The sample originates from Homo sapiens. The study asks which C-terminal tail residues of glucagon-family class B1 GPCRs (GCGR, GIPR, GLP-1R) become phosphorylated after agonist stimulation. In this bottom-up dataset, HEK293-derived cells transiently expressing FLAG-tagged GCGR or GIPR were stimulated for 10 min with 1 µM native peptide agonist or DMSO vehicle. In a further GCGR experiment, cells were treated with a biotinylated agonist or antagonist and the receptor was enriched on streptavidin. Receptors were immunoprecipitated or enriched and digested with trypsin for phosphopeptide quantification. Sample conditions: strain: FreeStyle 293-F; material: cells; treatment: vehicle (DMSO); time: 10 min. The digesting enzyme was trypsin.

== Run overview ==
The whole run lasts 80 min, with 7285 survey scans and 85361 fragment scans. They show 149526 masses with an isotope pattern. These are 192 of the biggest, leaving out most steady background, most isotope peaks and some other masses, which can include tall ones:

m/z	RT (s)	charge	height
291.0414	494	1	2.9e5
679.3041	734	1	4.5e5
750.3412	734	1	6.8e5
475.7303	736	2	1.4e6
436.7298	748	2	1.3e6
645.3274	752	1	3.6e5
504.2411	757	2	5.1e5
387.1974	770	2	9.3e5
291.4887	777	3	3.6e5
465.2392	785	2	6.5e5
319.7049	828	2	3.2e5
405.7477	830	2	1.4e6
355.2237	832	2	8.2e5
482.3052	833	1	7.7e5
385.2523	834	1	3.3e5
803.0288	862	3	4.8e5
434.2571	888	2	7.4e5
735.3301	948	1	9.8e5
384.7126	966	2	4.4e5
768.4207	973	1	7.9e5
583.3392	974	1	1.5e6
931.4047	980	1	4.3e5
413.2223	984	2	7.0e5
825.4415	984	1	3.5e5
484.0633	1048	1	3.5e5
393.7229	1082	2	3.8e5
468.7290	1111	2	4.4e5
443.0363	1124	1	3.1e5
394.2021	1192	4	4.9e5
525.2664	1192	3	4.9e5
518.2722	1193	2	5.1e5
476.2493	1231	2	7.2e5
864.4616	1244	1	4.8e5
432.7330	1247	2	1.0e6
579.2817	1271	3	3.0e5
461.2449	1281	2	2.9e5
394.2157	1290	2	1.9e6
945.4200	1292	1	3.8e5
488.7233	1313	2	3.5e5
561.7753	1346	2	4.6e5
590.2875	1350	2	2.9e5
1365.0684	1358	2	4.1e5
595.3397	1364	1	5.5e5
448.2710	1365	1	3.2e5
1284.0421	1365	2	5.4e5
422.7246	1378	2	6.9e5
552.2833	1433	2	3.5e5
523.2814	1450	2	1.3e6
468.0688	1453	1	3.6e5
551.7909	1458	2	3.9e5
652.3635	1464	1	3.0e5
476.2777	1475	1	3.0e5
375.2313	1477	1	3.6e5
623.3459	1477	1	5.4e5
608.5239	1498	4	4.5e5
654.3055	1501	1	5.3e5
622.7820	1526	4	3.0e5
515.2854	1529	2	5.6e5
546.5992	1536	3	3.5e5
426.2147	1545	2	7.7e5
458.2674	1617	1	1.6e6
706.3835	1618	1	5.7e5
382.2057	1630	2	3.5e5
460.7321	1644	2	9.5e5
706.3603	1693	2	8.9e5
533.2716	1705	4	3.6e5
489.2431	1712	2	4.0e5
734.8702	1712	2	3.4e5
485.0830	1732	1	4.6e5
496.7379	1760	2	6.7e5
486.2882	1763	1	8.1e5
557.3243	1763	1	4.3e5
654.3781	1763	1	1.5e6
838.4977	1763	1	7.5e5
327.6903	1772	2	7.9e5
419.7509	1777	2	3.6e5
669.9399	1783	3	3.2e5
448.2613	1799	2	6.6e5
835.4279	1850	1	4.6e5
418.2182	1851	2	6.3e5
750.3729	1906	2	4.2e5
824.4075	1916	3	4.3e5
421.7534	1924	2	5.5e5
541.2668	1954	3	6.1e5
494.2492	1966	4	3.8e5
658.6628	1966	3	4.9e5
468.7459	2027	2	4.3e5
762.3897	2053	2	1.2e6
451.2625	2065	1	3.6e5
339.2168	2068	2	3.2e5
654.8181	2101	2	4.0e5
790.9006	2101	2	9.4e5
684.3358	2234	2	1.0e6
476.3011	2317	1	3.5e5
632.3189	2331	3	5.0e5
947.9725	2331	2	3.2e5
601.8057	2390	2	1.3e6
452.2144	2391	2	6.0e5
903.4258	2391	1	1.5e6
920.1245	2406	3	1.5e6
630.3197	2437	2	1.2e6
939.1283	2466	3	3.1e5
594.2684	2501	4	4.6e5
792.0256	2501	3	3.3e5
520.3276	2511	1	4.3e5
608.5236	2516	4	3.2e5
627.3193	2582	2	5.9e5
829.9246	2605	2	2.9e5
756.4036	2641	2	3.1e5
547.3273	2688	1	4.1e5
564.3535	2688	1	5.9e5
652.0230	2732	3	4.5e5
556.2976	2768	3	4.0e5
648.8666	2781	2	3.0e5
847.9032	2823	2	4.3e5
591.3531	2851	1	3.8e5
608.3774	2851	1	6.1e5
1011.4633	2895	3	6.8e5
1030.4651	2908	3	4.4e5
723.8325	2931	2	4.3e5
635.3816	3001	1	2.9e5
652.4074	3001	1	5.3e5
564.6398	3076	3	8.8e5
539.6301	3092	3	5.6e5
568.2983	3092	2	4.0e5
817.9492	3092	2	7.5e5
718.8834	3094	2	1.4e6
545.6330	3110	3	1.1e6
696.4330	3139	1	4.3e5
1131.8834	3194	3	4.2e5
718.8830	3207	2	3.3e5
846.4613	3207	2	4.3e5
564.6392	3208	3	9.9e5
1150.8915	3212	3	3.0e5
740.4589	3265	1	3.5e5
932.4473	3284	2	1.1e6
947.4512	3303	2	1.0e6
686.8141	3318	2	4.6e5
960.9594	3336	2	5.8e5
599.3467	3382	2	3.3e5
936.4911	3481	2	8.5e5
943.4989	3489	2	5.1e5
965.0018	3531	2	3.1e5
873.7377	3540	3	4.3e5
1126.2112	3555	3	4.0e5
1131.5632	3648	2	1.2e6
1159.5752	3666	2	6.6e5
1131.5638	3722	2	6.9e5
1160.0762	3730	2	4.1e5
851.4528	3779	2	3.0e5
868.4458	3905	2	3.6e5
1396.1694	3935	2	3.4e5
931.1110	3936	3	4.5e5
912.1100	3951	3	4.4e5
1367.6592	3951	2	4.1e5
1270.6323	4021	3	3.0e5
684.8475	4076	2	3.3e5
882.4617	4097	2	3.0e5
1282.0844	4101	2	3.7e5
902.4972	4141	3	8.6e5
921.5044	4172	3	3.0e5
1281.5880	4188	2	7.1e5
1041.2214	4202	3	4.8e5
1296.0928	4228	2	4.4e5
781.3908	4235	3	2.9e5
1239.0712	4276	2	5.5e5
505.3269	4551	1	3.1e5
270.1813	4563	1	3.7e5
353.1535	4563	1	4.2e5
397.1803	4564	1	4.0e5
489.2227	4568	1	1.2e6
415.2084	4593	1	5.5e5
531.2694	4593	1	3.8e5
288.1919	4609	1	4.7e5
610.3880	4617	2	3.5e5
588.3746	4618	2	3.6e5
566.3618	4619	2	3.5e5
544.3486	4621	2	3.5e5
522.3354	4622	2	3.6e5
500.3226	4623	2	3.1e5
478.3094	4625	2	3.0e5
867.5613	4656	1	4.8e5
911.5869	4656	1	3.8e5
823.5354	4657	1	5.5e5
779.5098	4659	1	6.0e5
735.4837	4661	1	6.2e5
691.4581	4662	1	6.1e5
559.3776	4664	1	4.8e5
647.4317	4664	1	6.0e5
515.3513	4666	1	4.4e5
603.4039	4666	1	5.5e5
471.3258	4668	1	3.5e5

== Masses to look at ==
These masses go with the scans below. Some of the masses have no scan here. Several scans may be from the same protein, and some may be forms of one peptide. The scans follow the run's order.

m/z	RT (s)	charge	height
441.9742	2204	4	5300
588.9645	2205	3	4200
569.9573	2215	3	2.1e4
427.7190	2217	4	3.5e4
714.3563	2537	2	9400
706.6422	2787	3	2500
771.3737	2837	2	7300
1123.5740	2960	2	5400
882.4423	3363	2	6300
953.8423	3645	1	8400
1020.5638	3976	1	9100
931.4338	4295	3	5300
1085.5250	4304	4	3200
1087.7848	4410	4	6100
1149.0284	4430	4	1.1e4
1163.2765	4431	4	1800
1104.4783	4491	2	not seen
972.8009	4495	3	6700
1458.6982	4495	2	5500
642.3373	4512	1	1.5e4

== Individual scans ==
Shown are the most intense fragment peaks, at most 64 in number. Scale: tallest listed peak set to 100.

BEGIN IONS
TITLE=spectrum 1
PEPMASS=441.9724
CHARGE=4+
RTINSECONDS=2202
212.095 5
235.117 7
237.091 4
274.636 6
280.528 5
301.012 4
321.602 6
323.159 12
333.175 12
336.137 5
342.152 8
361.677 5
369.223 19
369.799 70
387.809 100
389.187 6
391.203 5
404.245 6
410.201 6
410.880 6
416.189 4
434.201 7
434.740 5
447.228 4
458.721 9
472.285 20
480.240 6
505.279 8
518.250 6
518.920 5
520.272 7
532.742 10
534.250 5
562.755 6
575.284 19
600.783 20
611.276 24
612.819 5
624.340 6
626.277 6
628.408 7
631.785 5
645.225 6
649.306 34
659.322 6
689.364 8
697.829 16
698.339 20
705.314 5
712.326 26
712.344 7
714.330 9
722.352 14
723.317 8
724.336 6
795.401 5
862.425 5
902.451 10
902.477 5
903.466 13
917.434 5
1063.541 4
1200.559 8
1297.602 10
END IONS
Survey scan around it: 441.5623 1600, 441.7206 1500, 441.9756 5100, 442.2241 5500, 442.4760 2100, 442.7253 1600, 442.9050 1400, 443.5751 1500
Best hit: VLSAPPHFH(+57.02)FGQTNR 0.65; VLSAPPH(+57.02)FHFGQTNR 0.10; something unlisted 0.25
The site of the modification is ambiguous.
Source protein: Elongation factor 1-gamma (EEF1G, P26641), if the peptide is right
Fragment ions under the best match: 361.677 [y_6++]; 458.721 [y_7++]; 518.250 [y_13+++]; 575.284 [y_5]; 600.783 [y_9++]; 649.306 [y_10++]; 697.829 [y_11++]; 705.314 [y_6-NH3]; 722.352 [y_6]; 724.336 [y_12-H2O++]; 1200.559 [y_9]; 1297.602 [y_10]

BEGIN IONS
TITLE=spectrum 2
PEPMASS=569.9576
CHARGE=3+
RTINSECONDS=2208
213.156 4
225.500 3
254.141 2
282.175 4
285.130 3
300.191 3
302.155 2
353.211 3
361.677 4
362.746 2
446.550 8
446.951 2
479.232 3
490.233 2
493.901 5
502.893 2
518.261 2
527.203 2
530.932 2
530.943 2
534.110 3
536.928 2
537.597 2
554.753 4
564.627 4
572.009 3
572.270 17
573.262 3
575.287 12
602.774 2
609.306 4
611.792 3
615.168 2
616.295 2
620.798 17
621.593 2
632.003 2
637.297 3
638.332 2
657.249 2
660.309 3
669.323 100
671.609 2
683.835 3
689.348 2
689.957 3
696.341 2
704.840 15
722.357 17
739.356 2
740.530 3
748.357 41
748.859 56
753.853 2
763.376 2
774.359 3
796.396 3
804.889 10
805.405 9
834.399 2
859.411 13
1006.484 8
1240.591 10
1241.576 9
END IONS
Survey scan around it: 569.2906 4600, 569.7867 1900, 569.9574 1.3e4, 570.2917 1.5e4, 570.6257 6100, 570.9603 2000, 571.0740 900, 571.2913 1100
Best hit: VLSAPPHFHFGQTNR 0.99
Source protein: Elongation factor 1-gamma (EEF1G, P26641)
Fragment ions: 213.156 [b_2]; 282.175 [b_3-H2O]; 285.130 [internal-HF]; 300.191 [b_3]; 353.211 [b_4-H2O]; 361.677 [y_6++]; 518.261 [y_4]; 572.270 [y_9++]; 575.287 [y_5]; 611.792 [y_10-H2O++]; 616.295 [internal-PPHFH]; 620.798 [y_10++]; 660.309 [y_11-H2O++]; 669.323 [y_11++]; 704.840 [y_12++]; 722.357 [y_6]; 739.356 [y_13-H2O++]; 748.357 [y_13++]; 748.859 [y_13++ isotope]; 796.396 [y_14-NH3++]; 804.889 [y_14++]; 859.411 [y_7]; 1006.484 [y_8]; 1240.591 [y_10]

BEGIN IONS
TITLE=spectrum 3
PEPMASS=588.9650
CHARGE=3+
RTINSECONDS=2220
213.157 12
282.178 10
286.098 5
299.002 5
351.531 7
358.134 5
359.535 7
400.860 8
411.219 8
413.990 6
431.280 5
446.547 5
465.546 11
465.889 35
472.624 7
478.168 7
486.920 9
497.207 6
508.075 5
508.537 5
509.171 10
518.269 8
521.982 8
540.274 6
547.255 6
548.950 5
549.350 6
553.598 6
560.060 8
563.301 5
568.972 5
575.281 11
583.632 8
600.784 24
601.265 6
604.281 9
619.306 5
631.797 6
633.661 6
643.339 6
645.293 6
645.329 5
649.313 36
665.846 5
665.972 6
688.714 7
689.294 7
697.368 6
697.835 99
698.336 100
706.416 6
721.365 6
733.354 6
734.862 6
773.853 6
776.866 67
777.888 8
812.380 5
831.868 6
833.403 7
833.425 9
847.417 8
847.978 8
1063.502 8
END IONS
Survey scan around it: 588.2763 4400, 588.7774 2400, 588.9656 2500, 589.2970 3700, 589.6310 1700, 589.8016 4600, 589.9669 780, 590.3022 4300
Against scan 2, this peptide measures about 57.02 Da heavier. Shared peaks include that scan's b_2, y_4 and y_5. Shifted by that mass, divided by the ion's charge: scan 2's y_8 to 1063.502, y_9++ to 600.784, y_10++ to 649.313, y_11++ to 697.835, y_12++ to 733.354.
Best hit: VLSAPPHFH(+57.02)FGQTNR 0.70; something unlisted 0.30
Source protein: Elongation factor 1-gamma (EEF1G, P26641), if the peptide is right
Fragment ions: 213.157 [b_2]; 282.178 [b_3-H2O]; 518.269 [y_4]; 575.281 [y_5]; 600.784 [y_9++]; 649.313 [y_10++]; 697.835 [y_11++]; 698.336 [y_11++ isotope]; 733.354 [y_12++]; 776.866 [y_13++]; 833.425 [y_14++]; 1063.502 [y_8]

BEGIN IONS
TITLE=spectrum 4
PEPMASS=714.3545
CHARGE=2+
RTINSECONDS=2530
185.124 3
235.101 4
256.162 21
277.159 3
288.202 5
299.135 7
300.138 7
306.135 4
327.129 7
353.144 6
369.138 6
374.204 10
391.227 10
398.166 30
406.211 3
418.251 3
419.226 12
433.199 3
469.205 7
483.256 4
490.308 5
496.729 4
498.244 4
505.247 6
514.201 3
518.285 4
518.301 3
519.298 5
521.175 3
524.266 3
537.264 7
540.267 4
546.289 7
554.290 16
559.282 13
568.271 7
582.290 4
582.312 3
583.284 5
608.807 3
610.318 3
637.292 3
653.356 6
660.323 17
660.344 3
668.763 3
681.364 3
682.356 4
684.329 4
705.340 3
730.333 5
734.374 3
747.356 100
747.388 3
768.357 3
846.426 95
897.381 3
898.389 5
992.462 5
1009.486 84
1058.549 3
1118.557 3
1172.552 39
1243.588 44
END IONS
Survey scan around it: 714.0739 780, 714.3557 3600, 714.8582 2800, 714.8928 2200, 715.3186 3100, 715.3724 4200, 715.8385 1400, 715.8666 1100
Best hit: AIAYYVSNEELR 0.99
Source protein: Elongation factor 1-gamma (EEF1G, P26641)
Fragment ions: 185.124 [b_2]; 256.162 [b_3]; 288.202 [y_2]; 299.135 [internal-YY-CO]; 327.129 [internal-YY]; 398.166 [internal-AYY]; 419.226 [b_4]; 496.729 [y_8-NH3++]; 505.247 [y_8++]; 546.289 [y_4]; 554.290 [a_5]; 582.290 [b_5]; 660.323 [y_5]; 681.364 [b_6]; 730.333 [y_6-NH3]; 747.356 [y_6]; 846.426 [y_7]; 992.462 [y_8-NH3]; 1009.486 [y_8]; 1172.552 [y_9]; 1243.588 [y_10]

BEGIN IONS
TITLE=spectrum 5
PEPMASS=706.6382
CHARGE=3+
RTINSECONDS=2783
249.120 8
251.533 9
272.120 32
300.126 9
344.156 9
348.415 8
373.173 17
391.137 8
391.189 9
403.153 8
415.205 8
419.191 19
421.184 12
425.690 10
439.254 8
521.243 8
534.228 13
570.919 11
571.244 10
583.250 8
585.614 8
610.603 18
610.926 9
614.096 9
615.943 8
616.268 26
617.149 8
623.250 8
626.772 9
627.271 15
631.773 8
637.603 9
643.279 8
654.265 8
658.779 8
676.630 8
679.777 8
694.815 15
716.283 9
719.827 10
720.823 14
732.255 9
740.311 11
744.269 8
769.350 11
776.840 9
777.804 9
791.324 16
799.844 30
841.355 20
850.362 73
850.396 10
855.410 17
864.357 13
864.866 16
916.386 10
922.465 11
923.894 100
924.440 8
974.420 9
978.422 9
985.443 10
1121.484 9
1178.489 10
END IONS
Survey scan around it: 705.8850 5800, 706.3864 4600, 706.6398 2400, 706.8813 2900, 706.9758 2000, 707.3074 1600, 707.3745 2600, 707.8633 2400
Best hit: GDVFTC(+57.02)SVMHEALHNHYT 0.90
Fragment ions: 249.120 [internal-FT]; 272.120 [b_3]; 419.191 [b_4]; 534.228 [y_4]; 616.268 [y_15+++]; 623.250 [b_11-H2O++]; 626.772 [y_10++]; 627.271 [y_10++ isotope]; 654.265 [y_5-NH3]; 658.779 [b_12-H2O++]; 719.827 [y_12++]; 791.324 [y_13-NH3++]; 799.844 [y_13++]; 841.355 [b_15-NH3++]; 850.362 [y_14++]; 855.410 [y_7]; 923.894 [y_15++]

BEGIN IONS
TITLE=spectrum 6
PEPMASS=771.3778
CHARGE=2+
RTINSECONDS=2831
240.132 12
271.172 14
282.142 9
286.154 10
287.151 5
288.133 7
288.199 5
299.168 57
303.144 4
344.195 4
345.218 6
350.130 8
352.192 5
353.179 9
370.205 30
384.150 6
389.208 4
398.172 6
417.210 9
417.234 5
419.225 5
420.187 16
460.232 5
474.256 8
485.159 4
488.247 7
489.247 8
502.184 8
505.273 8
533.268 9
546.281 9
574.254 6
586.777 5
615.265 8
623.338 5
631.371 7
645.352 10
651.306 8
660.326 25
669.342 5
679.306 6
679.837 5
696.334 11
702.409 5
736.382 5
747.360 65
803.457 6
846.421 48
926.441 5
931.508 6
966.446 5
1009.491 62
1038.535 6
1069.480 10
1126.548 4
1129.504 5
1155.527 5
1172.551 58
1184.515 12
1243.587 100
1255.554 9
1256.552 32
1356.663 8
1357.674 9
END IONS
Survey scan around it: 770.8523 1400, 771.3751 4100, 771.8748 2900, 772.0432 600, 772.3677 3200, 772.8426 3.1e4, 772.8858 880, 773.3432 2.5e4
Compared with scan 4, this peptide measures about 114.05 Da heavier. The peaks in common include that scan's y_2, y_4, y_5, y_6, y_7, y_8, y_9 and y_10. Moved by the same mass: that scan's b_2 to 299.168 (b_3 here), b_3 to 370.205 (b_4 here), b_4 to 533.268 (b_5 here), b_5 to 696.334 (b_6 here).
Best hit: NAIAYYVSNEELR 0.99
Source protein: Elongation factor 1-gamma (EEF1G, P26641)
Fragment ions: 271.172 [a_3]; 282.142 [b_3-NH3]; 288.199 [y_2]; 299.168 [b_3]; 352.192 [b_4-H2O]; 353.179 [b_4-NH3]; 370.205 [b_4]; 417.234 [y_3]; 419.225 [internal-AIAY]; 505.273 [a_5]; 533.268 [b_5]; 546.281 [y_4]; 586.777 [y_9++]; 660.326 [y_5]; 679.306 [b_6-NH3]; 696.334 [b_6]; 747.360 [y_6]; 846.421 [y_7]; 1009.491 [y_8]; 1155.527 [y_9-NH3]; 1172.551 [y_9]; 1243.587 [y_10]; 1356.663 [y_11]; 1357.674 [y_11 isotope]

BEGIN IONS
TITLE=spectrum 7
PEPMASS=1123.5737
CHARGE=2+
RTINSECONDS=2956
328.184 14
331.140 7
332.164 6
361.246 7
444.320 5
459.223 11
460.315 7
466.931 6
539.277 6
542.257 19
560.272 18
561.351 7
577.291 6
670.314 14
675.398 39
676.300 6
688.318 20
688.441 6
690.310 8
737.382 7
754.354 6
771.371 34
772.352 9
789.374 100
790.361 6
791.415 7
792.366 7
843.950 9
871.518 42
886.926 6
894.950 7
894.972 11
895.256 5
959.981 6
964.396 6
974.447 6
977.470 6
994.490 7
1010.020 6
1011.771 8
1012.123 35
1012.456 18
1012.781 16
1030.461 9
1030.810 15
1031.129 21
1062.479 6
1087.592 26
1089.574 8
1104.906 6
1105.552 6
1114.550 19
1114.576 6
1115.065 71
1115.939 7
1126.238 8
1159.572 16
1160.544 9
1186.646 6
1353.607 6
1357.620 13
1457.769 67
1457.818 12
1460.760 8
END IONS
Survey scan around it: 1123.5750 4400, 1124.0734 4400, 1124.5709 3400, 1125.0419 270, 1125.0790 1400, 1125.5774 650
Best hit: DIVMTQTP(+15.99)ASVSEPVGGTVTIK 0.90
Fragment ions: 328.184 [b_3]; 332.164 [internal-VMT]; 361.246 [y_3]; 459.223 [b_4]; 460.315 [y_4]; 542.257 [b_5-H2O]; 560.272 [b_5]; 561.351 [y_5]; 670.314 [b_6-H2O]; 675.398 [y_7]; 688.318 [b_6]; 771.371 [b_7-H2O]; 772.352 [b_7-NH3]; 789.374 [b_7]; 843.950 [y_17++]; 871.518 [y_9]; 959.981 [y_19++]; 1087.592 [y_11]; 1114.576 [p-H2O++]; 1115.065 [p-NH3++]; 1159.572 [b_11]; 1186.646 [y_12]; 1357.620 [b_13-H2O]; 1457.769 [y_15]

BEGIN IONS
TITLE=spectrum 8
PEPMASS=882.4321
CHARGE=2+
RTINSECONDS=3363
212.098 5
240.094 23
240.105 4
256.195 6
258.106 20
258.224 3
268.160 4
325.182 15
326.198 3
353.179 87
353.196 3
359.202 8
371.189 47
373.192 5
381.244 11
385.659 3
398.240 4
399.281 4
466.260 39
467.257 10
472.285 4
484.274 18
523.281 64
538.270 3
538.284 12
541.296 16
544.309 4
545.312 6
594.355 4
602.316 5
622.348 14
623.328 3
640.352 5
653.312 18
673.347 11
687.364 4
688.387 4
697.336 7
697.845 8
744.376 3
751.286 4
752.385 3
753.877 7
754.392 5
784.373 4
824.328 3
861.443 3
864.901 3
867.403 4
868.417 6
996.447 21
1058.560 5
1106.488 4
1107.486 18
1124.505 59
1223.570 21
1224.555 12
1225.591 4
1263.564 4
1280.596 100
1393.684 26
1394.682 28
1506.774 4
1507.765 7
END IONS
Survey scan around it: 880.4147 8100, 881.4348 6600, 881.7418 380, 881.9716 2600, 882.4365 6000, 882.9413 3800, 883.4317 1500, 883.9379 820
Best hit: E(+57.02)ALLGVQEDVDEYVK 0.25; (+57.02)-EALLGVQEDVDEYVK 0.25; something unlisted 0.50
The site of the modification is ambiguous.
Source protein: Reticulocalbin-2 (RCN2, Q14257), if the peptide is right
Fragment ions under the best match: 240.094 [b_2-H2O]; 258.106 [b_2]; 353.179 [b_3-H2O]; 371.189 [b_3]; 398.240 [internal-LGVQ]; 466.260 [b_4-H2O]; 484.274 [b_4]; 523.281 [b_5-H2O]; 538.284 [y_4]; 541.296 [b_5]; 622.348 [b_6-H2O]; 653.312 [y_5]; 697.336 [y_12++]; 752.385 [y_6]; 753.877 [y_13++]; 867.403 [y_7]; 996.447 [y_8]; 1106.488 [y_9-H2O]; 1107.486 [y_9-NH3]; 1124.505 [y_9]; 1223.570 [y_10]; 1263.564 [y_11-NH3]; 1280.596 [y_11]; 1393.684 [y_12]; 1394.682 [y_12 isotope]; 1506.774 [y_13]

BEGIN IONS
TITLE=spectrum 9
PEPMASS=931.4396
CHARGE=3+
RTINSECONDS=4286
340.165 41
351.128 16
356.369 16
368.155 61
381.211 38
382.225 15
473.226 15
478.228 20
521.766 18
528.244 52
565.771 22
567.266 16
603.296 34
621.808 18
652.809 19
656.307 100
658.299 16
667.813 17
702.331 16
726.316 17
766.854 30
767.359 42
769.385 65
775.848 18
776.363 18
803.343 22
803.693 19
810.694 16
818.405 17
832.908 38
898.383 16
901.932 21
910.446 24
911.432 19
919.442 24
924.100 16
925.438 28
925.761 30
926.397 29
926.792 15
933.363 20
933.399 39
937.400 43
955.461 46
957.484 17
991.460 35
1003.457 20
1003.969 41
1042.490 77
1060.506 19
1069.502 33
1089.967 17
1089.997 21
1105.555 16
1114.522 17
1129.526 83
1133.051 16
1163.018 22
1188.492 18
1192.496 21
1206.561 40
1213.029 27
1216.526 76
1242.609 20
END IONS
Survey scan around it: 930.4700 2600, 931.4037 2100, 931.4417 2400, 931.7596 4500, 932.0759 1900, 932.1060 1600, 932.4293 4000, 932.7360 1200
Best hit: KIDLDSDGFLTESELSSWIQM(+15.99)SFK 0.90
Source protein: Reticulocalbin-2 (RCN2, Q14257)
Fragment ions: 381.211 [y_3]; 478.228 [y_7++]; 528.244 [y_4]; 603.296 [b_11++]; 621.808 [y_10++]; 656.307 [y_5]; 667.813 [b_12++]; 702.331 [b_13-H2O++]; 766.854 [b_14-H2O++]; 767.359 [b_14-H2O++ isotope]; 769.385 [y_6]; 775.848 [b_14++]; 919.442 [b_17++]; 925.438 [p-H2O+++]; 925.761 [p-NH3+++]; 955.461 [y_7]; 991.460 [b_9]; 1003.457 [b_18-H2O++]; 1003.969 [b_18-NH3++]; 1042.490 [y_8]; 1060.506 [b_19-NH3++]; 1129.526 [y_9]; 1133.051 [b_20++]; 1206.561 [b_21++]; 1242.609 [y_10]

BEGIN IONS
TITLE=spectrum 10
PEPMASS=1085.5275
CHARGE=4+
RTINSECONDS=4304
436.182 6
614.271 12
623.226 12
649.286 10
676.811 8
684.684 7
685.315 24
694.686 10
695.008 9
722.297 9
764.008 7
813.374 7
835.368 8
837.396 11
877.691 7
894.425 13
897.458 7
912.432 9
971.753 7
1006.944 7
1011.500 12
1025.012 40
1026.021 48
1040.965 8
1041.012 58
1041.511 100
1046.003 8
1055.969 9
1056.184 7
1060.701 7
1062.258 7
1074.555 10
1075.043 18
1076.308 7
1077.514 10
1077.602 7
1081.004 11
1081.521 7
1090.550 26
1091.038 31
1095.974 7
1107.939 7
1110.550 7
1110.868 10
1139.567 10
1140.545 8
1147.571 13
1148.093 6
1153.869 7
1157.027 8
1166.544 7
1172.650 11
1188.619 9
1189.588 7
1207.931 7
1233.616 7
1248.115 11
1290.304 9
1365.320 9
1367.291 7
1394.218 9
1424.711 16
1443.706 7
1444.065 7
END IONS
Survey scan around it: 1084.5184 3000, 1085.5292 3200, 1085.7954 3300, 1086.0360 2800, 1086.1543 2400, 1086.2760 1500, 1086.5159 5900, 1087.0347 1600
Best hit: GSTPEAAAQVVQWVSFADSDIVPPASTW(+31.99)VFPTLGIM(+15.99)HHNK 0.30; something unlisted 0.70
Source protein: Elongation factor 1-gamma (EEF1G, P26641), if the peptide is right
Fragment ions: 614.271 [b_7]; 685.315 [b_8]; 813.374 [b_9]; 835.368 [y_7-NH3]; 894.425 [y_24+++]; 912.432 [b_10]; 1011.500 [b_11]; 1041.012 [y_18++]; 1041.511 [y_18++ isotope]; 1081.004 [p-H2O++++]; 1081.521 [y_19-H2O++]; 1090.550 [y_19++]; 1139.567 [b_12]; 1248.115 [y_22++]; 1365.320 [y_37+++]; 1424.711 [b_14]

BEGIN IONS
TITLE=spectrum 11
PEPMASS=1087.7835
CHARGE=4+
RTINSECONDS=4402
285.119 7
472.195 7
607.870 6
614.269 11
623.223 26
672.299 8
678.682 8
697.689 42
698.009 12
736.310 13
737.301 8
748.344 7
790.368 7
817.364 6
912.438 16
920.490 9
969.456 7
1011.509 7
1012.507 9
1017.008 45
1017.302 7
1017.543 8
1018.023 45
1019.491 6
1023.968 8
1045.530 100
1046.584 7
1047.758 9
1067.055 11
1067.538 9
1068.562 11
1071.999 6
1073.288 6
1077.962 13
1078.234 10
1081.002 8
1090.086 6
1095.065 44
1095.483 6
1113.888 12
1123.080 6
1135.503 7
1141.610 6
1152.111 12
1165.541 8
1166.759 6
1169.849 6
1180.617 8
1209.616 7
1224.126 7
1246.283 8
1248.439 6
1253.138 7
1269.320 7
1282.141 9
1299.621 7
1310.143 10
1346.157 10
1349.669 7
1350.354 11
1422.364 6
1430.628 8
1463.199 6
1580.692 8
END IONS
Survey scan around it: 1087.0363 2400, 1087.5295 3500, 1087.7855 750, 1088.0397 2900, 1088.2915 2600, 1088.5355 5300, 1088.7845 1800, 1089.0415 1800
Best hit: not identified

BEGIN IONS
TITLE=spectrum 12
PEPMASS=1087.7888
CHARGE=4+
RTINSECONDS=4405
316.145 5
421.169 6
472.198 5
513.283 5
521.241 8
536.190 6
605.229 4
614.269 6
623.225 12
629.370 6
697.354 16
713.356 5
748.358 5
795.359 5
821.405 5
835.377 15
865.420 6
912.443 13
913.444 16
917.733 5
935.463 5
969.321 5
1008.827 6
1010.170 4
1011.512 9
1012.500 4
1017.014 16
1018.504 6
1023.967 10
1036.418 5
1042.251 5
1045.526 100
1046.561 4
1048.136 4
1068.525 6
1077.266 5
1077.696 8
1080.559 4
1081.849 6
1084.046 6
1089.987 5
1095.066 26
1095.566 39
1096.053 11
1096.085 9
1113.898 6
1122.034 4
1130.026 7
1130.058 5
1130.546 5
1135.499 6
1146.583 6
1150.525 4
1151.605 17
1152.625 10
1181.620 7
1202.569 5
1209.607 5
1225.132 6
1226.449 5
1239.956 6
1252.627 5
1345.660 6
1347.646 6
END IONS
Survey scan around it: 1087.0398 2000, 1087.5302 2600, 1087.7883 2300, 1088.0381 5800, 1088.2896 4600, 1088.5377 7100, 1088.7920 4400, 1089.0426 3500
Best hit: GSTPEAAAQVVQWVSFADSDIVPPASTWVFPTLGIMH(+57.02)HNK 0.15; GSTPEAAAQVVQWVSFADSDIVPPASTWVFPTLGIMHH(+57.02)NK 0.15; GSTPEAAAQVVQWVSFADSDIVPPASTWVFPTLGIM(+57.02)HHNK 0.05; something unlisted 0.65
The site of the modification is ambiguous.
Source protein: Elongation factor 1-gamma (EEF1G, P26641), if the peptide is right
Fragment ions under the best match: 316.145 [internal-SDI]; 421.169 [internal-SFAD]; 472.198 [b_5]; 614.269 [b_7]; 697.354 [y_18+++]; 795.359 [b_9-H2O]; 912.443 [b_10]; 1011.512 [b_11]; 1045.526 [y_18++]; 1095.066 [y_19++]; 1095.566 [y_19++ isotope]; 1151.605 [y_20++]; 1252.627 [y_22++]; 1345.660 [y_24++]

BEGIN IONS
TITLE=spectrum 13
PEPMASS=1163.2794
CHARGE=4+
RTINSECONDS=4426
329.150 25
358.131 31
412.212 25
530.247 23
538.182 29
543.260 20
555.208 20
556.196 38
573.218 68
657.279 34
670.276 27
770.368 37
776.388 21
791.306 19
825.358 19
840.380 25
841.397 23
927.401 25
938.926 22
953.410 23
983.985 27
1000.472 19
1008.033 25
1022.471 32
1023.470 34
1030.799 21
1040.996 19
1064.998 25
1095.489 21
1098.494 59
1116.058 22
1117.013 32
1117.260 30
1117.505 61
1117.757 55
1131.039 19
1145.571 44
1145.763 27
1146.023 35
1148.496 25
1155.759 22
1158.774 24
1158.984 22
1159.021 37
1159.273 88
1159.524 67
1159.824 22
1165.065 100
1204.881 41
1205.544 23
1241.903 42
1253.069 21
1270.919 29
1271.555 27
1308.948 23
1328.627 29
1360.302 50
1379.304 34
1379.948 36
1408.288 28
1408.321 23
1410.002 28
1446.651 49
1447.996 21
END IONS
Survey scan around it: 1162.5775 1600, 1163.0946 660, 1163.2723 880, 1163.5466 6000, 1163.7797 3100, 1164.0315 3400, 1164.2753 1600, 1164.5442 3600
Best hit: unassigned

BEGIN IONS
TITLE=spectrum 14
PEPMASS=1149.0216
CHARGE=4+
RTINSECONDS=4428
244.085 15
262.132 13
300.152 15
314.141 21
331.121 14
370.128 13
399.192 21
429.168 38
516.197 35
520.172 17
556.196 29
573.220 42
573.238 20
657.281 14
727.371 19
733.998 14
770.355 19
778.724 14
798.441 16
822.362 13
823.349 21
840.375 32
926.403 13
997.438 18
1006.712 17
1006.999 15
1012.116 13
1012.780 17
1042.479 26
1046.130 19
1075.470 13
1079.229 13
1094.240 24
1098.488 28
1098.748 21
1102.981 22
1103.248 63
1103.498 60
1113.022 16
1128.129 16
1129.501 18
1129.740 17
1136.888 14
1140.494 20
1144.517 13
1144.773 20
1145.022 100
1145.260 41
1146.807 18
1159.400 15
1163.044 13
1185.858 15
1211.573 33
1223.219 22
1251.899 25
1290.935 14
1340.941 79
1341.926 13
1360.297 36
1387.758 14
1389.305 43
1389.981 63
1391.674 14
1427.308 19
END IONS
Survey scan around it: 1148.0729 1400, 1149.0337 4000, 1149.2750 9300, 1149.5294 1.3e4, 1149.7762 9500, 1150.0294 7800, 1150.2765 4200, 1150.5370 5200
Best hit: ANQDSGPGLSLEEFIAFEHPEEVDYMTEFVIQEALEEHDK 0.90
Source protein: Reticulocalbin-2 (RCN2, Q14257)
Fragment ions: 262.132 [y_2]; 314.141 [b_3]; 331.121 [internal-QDS]; 399.192 [y_3]; 429.168 [b_4]; 516.197 [b_5]; 556.196 [b_6-NH3]; 573.220 [b_6]; 657.281 [y_5]; 770.355 [y_6]; 822.362 [b_9-H2O]; 823.349 [b_9-NH3]; 840.375 [b_9]; 1098.488 [y_9]; 1144.517 [p-H2O++++]; 1144.773 [p-NH3++++]; 1145.022 [p-NH3++++ isotope]; 1211.573 [y_10]; 1251.899 [y_31+++]; 1340.941 [y_34+++]; 1427.308 [y_37+++]

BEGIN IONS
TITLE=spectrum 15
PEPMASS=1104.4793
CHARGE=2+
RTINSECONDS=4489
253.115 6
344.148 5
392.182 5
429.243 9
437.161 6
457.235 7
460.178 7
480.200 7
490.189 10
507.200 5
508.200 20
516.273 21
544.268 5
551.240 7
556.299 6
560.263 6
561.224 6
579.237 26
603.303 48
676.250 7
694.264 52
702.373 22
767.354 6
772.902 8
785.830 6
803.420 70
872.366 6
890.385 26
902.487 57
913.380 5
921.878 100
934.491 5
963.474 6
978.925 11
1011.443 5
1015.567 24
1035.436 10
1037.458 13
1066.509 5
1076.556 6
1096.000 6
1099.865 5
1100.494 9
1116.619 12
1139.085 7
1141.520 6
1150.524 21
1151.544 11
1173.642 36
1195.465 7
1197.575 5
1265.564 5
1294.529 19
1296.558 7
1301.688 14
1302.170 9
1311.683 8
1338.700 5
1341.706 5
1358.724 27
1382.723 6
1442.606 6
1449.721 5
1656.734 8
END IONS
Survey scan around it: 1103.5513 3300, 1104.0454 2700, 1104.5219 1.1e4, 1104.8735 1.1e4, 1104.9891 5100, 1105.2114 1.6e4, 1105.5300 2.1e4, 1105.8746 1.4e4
Best hit: VPAFEGDDGFC(+57.02)VFESNAIAY 0.90
Source protein: Elongation factor 1-gamma (EEF1G, P26641)
Fragment ions: 253.115 [y_2]; 544.268 [b_5]; 767.354 [y_7]; 1035.436 [b_10]; 1195.465 [b_11]; 1294.529 [b_12]

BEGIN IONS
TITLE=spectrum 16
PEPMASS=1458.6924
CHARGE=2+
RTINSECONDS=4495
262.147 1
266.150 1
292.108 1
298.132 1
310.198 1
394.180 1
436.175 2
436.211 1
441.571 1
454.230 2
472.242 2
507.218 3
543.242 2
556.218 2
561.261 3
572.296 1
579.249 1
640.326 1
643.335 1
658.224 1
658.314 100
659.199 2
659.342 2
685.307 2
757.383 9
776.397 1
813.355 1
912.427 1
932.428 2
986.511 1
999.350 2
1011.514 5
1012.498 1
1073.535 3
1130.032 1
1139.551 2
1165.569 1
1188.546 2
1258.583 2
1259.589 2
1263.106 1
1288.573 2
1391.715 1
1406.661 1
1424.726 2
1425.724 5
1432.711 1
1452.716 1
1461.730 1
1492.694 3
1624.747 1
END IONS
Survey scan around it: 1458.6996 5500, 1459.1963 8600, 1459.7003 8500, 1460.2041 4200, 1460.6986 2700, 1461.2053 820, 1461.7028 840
Best hit: GSTPEAAAQVVQWVSFADSDIVPPASTW 0.90
Source protein: Elongation factor 1-gamma (EEF1G, P26641)
Fragment ions: 543.242 [b_6]; 561.261 [y_5]; 658.314 [y_6]; 685.307 [b_8]; 757.383 [y_7]; 813.355 [b_9]; 912.427 [b_10]; 1011.514 [b_11]; 1139.551 [b_12]; 1258.583 [y_12]; 1259.589 [y_12 isotope]; 1424.726 [b_14]; 1492.694 [y_14]

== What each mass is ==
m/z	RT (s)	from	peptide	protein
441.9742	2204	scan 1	VLSAPPHFH(+57.02)FGQTNR (uncertain)	EEF1G, if the peptide is right
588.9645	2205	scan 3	VLSAPPHFH(+57.02)FGQTNR (uncertain)	EEF1G, if the peptide is right
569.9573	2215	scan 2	VLSAPPHFHFGQTNR	EEF1G
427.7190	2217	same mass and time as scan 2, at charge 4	VLSAPPHFHFGQTNR	EEF1G
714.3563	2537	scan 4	AIAYYVSNEELR	EEF1G
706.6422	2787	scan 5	GDVFTC(+57.02)SVMHEALHNHYT	-
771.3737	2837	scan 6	NAIAYYVSNEELR	EEF1G
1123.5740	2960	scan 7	DIVMTQTP(+15.99)ASVSEPVGGTVTIK	-
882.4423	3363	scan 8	E(+57.02)ALLGVQEDVDEYVK (only a guess)	RCN2, if the peptide is right
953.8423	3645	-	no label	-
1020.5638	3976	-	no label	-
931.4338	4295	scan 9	KIDLDSDGFLTESELSSWIQM(+15.99)SFK	RCN2
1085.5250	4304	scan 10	GSTPEAAAQVVQWVSFADSDIVPPASTW(+31.99)VFPTLGIM(+15.99)HHNK (only a guess)	EEF1G, if the peptide is right
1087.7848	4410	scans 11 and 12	GSTPEAAAQVVQWVSFADSDIVPPASTWVFPTLGIMH(+57.02)HNK (only a guess)	EEF1G, if the peptide is right
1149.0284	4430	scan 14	ANQDSGPGLSLEEFIAFEHPEEVDYMTEFVIQEALEEHDK	RCN2
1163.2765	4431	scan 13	no label	-
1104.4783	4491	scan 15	VPAFEGDDGFC(+57.02)VFESNAIAY	EEF1G
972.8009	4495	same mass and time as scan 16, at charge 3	GSTPEAAAQVVQWVSFADSDIVPPASTW	EEF1G
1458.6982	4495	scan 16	GSTPEAAAQVVQWVSFADSDIVPPASTW	EEF1G
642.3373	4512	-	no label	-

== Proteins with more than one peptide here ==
- Scans 2, 4, 6, 15 and 16: 5 peptides of Elongation factor 1-gamma (EEF1G, P26641). These scans cover residues 31-45 and 58-113 of its 437 residues. Scans 1, 3, 10 and 12 may belong here too.
- Scans 9 and 14: 2 peptides of Reticulocalbin-2 (RCN2, Q14257). These scans cover residues 72-95 and 161-200 of its 317 residues. Scan 8 may belong here too.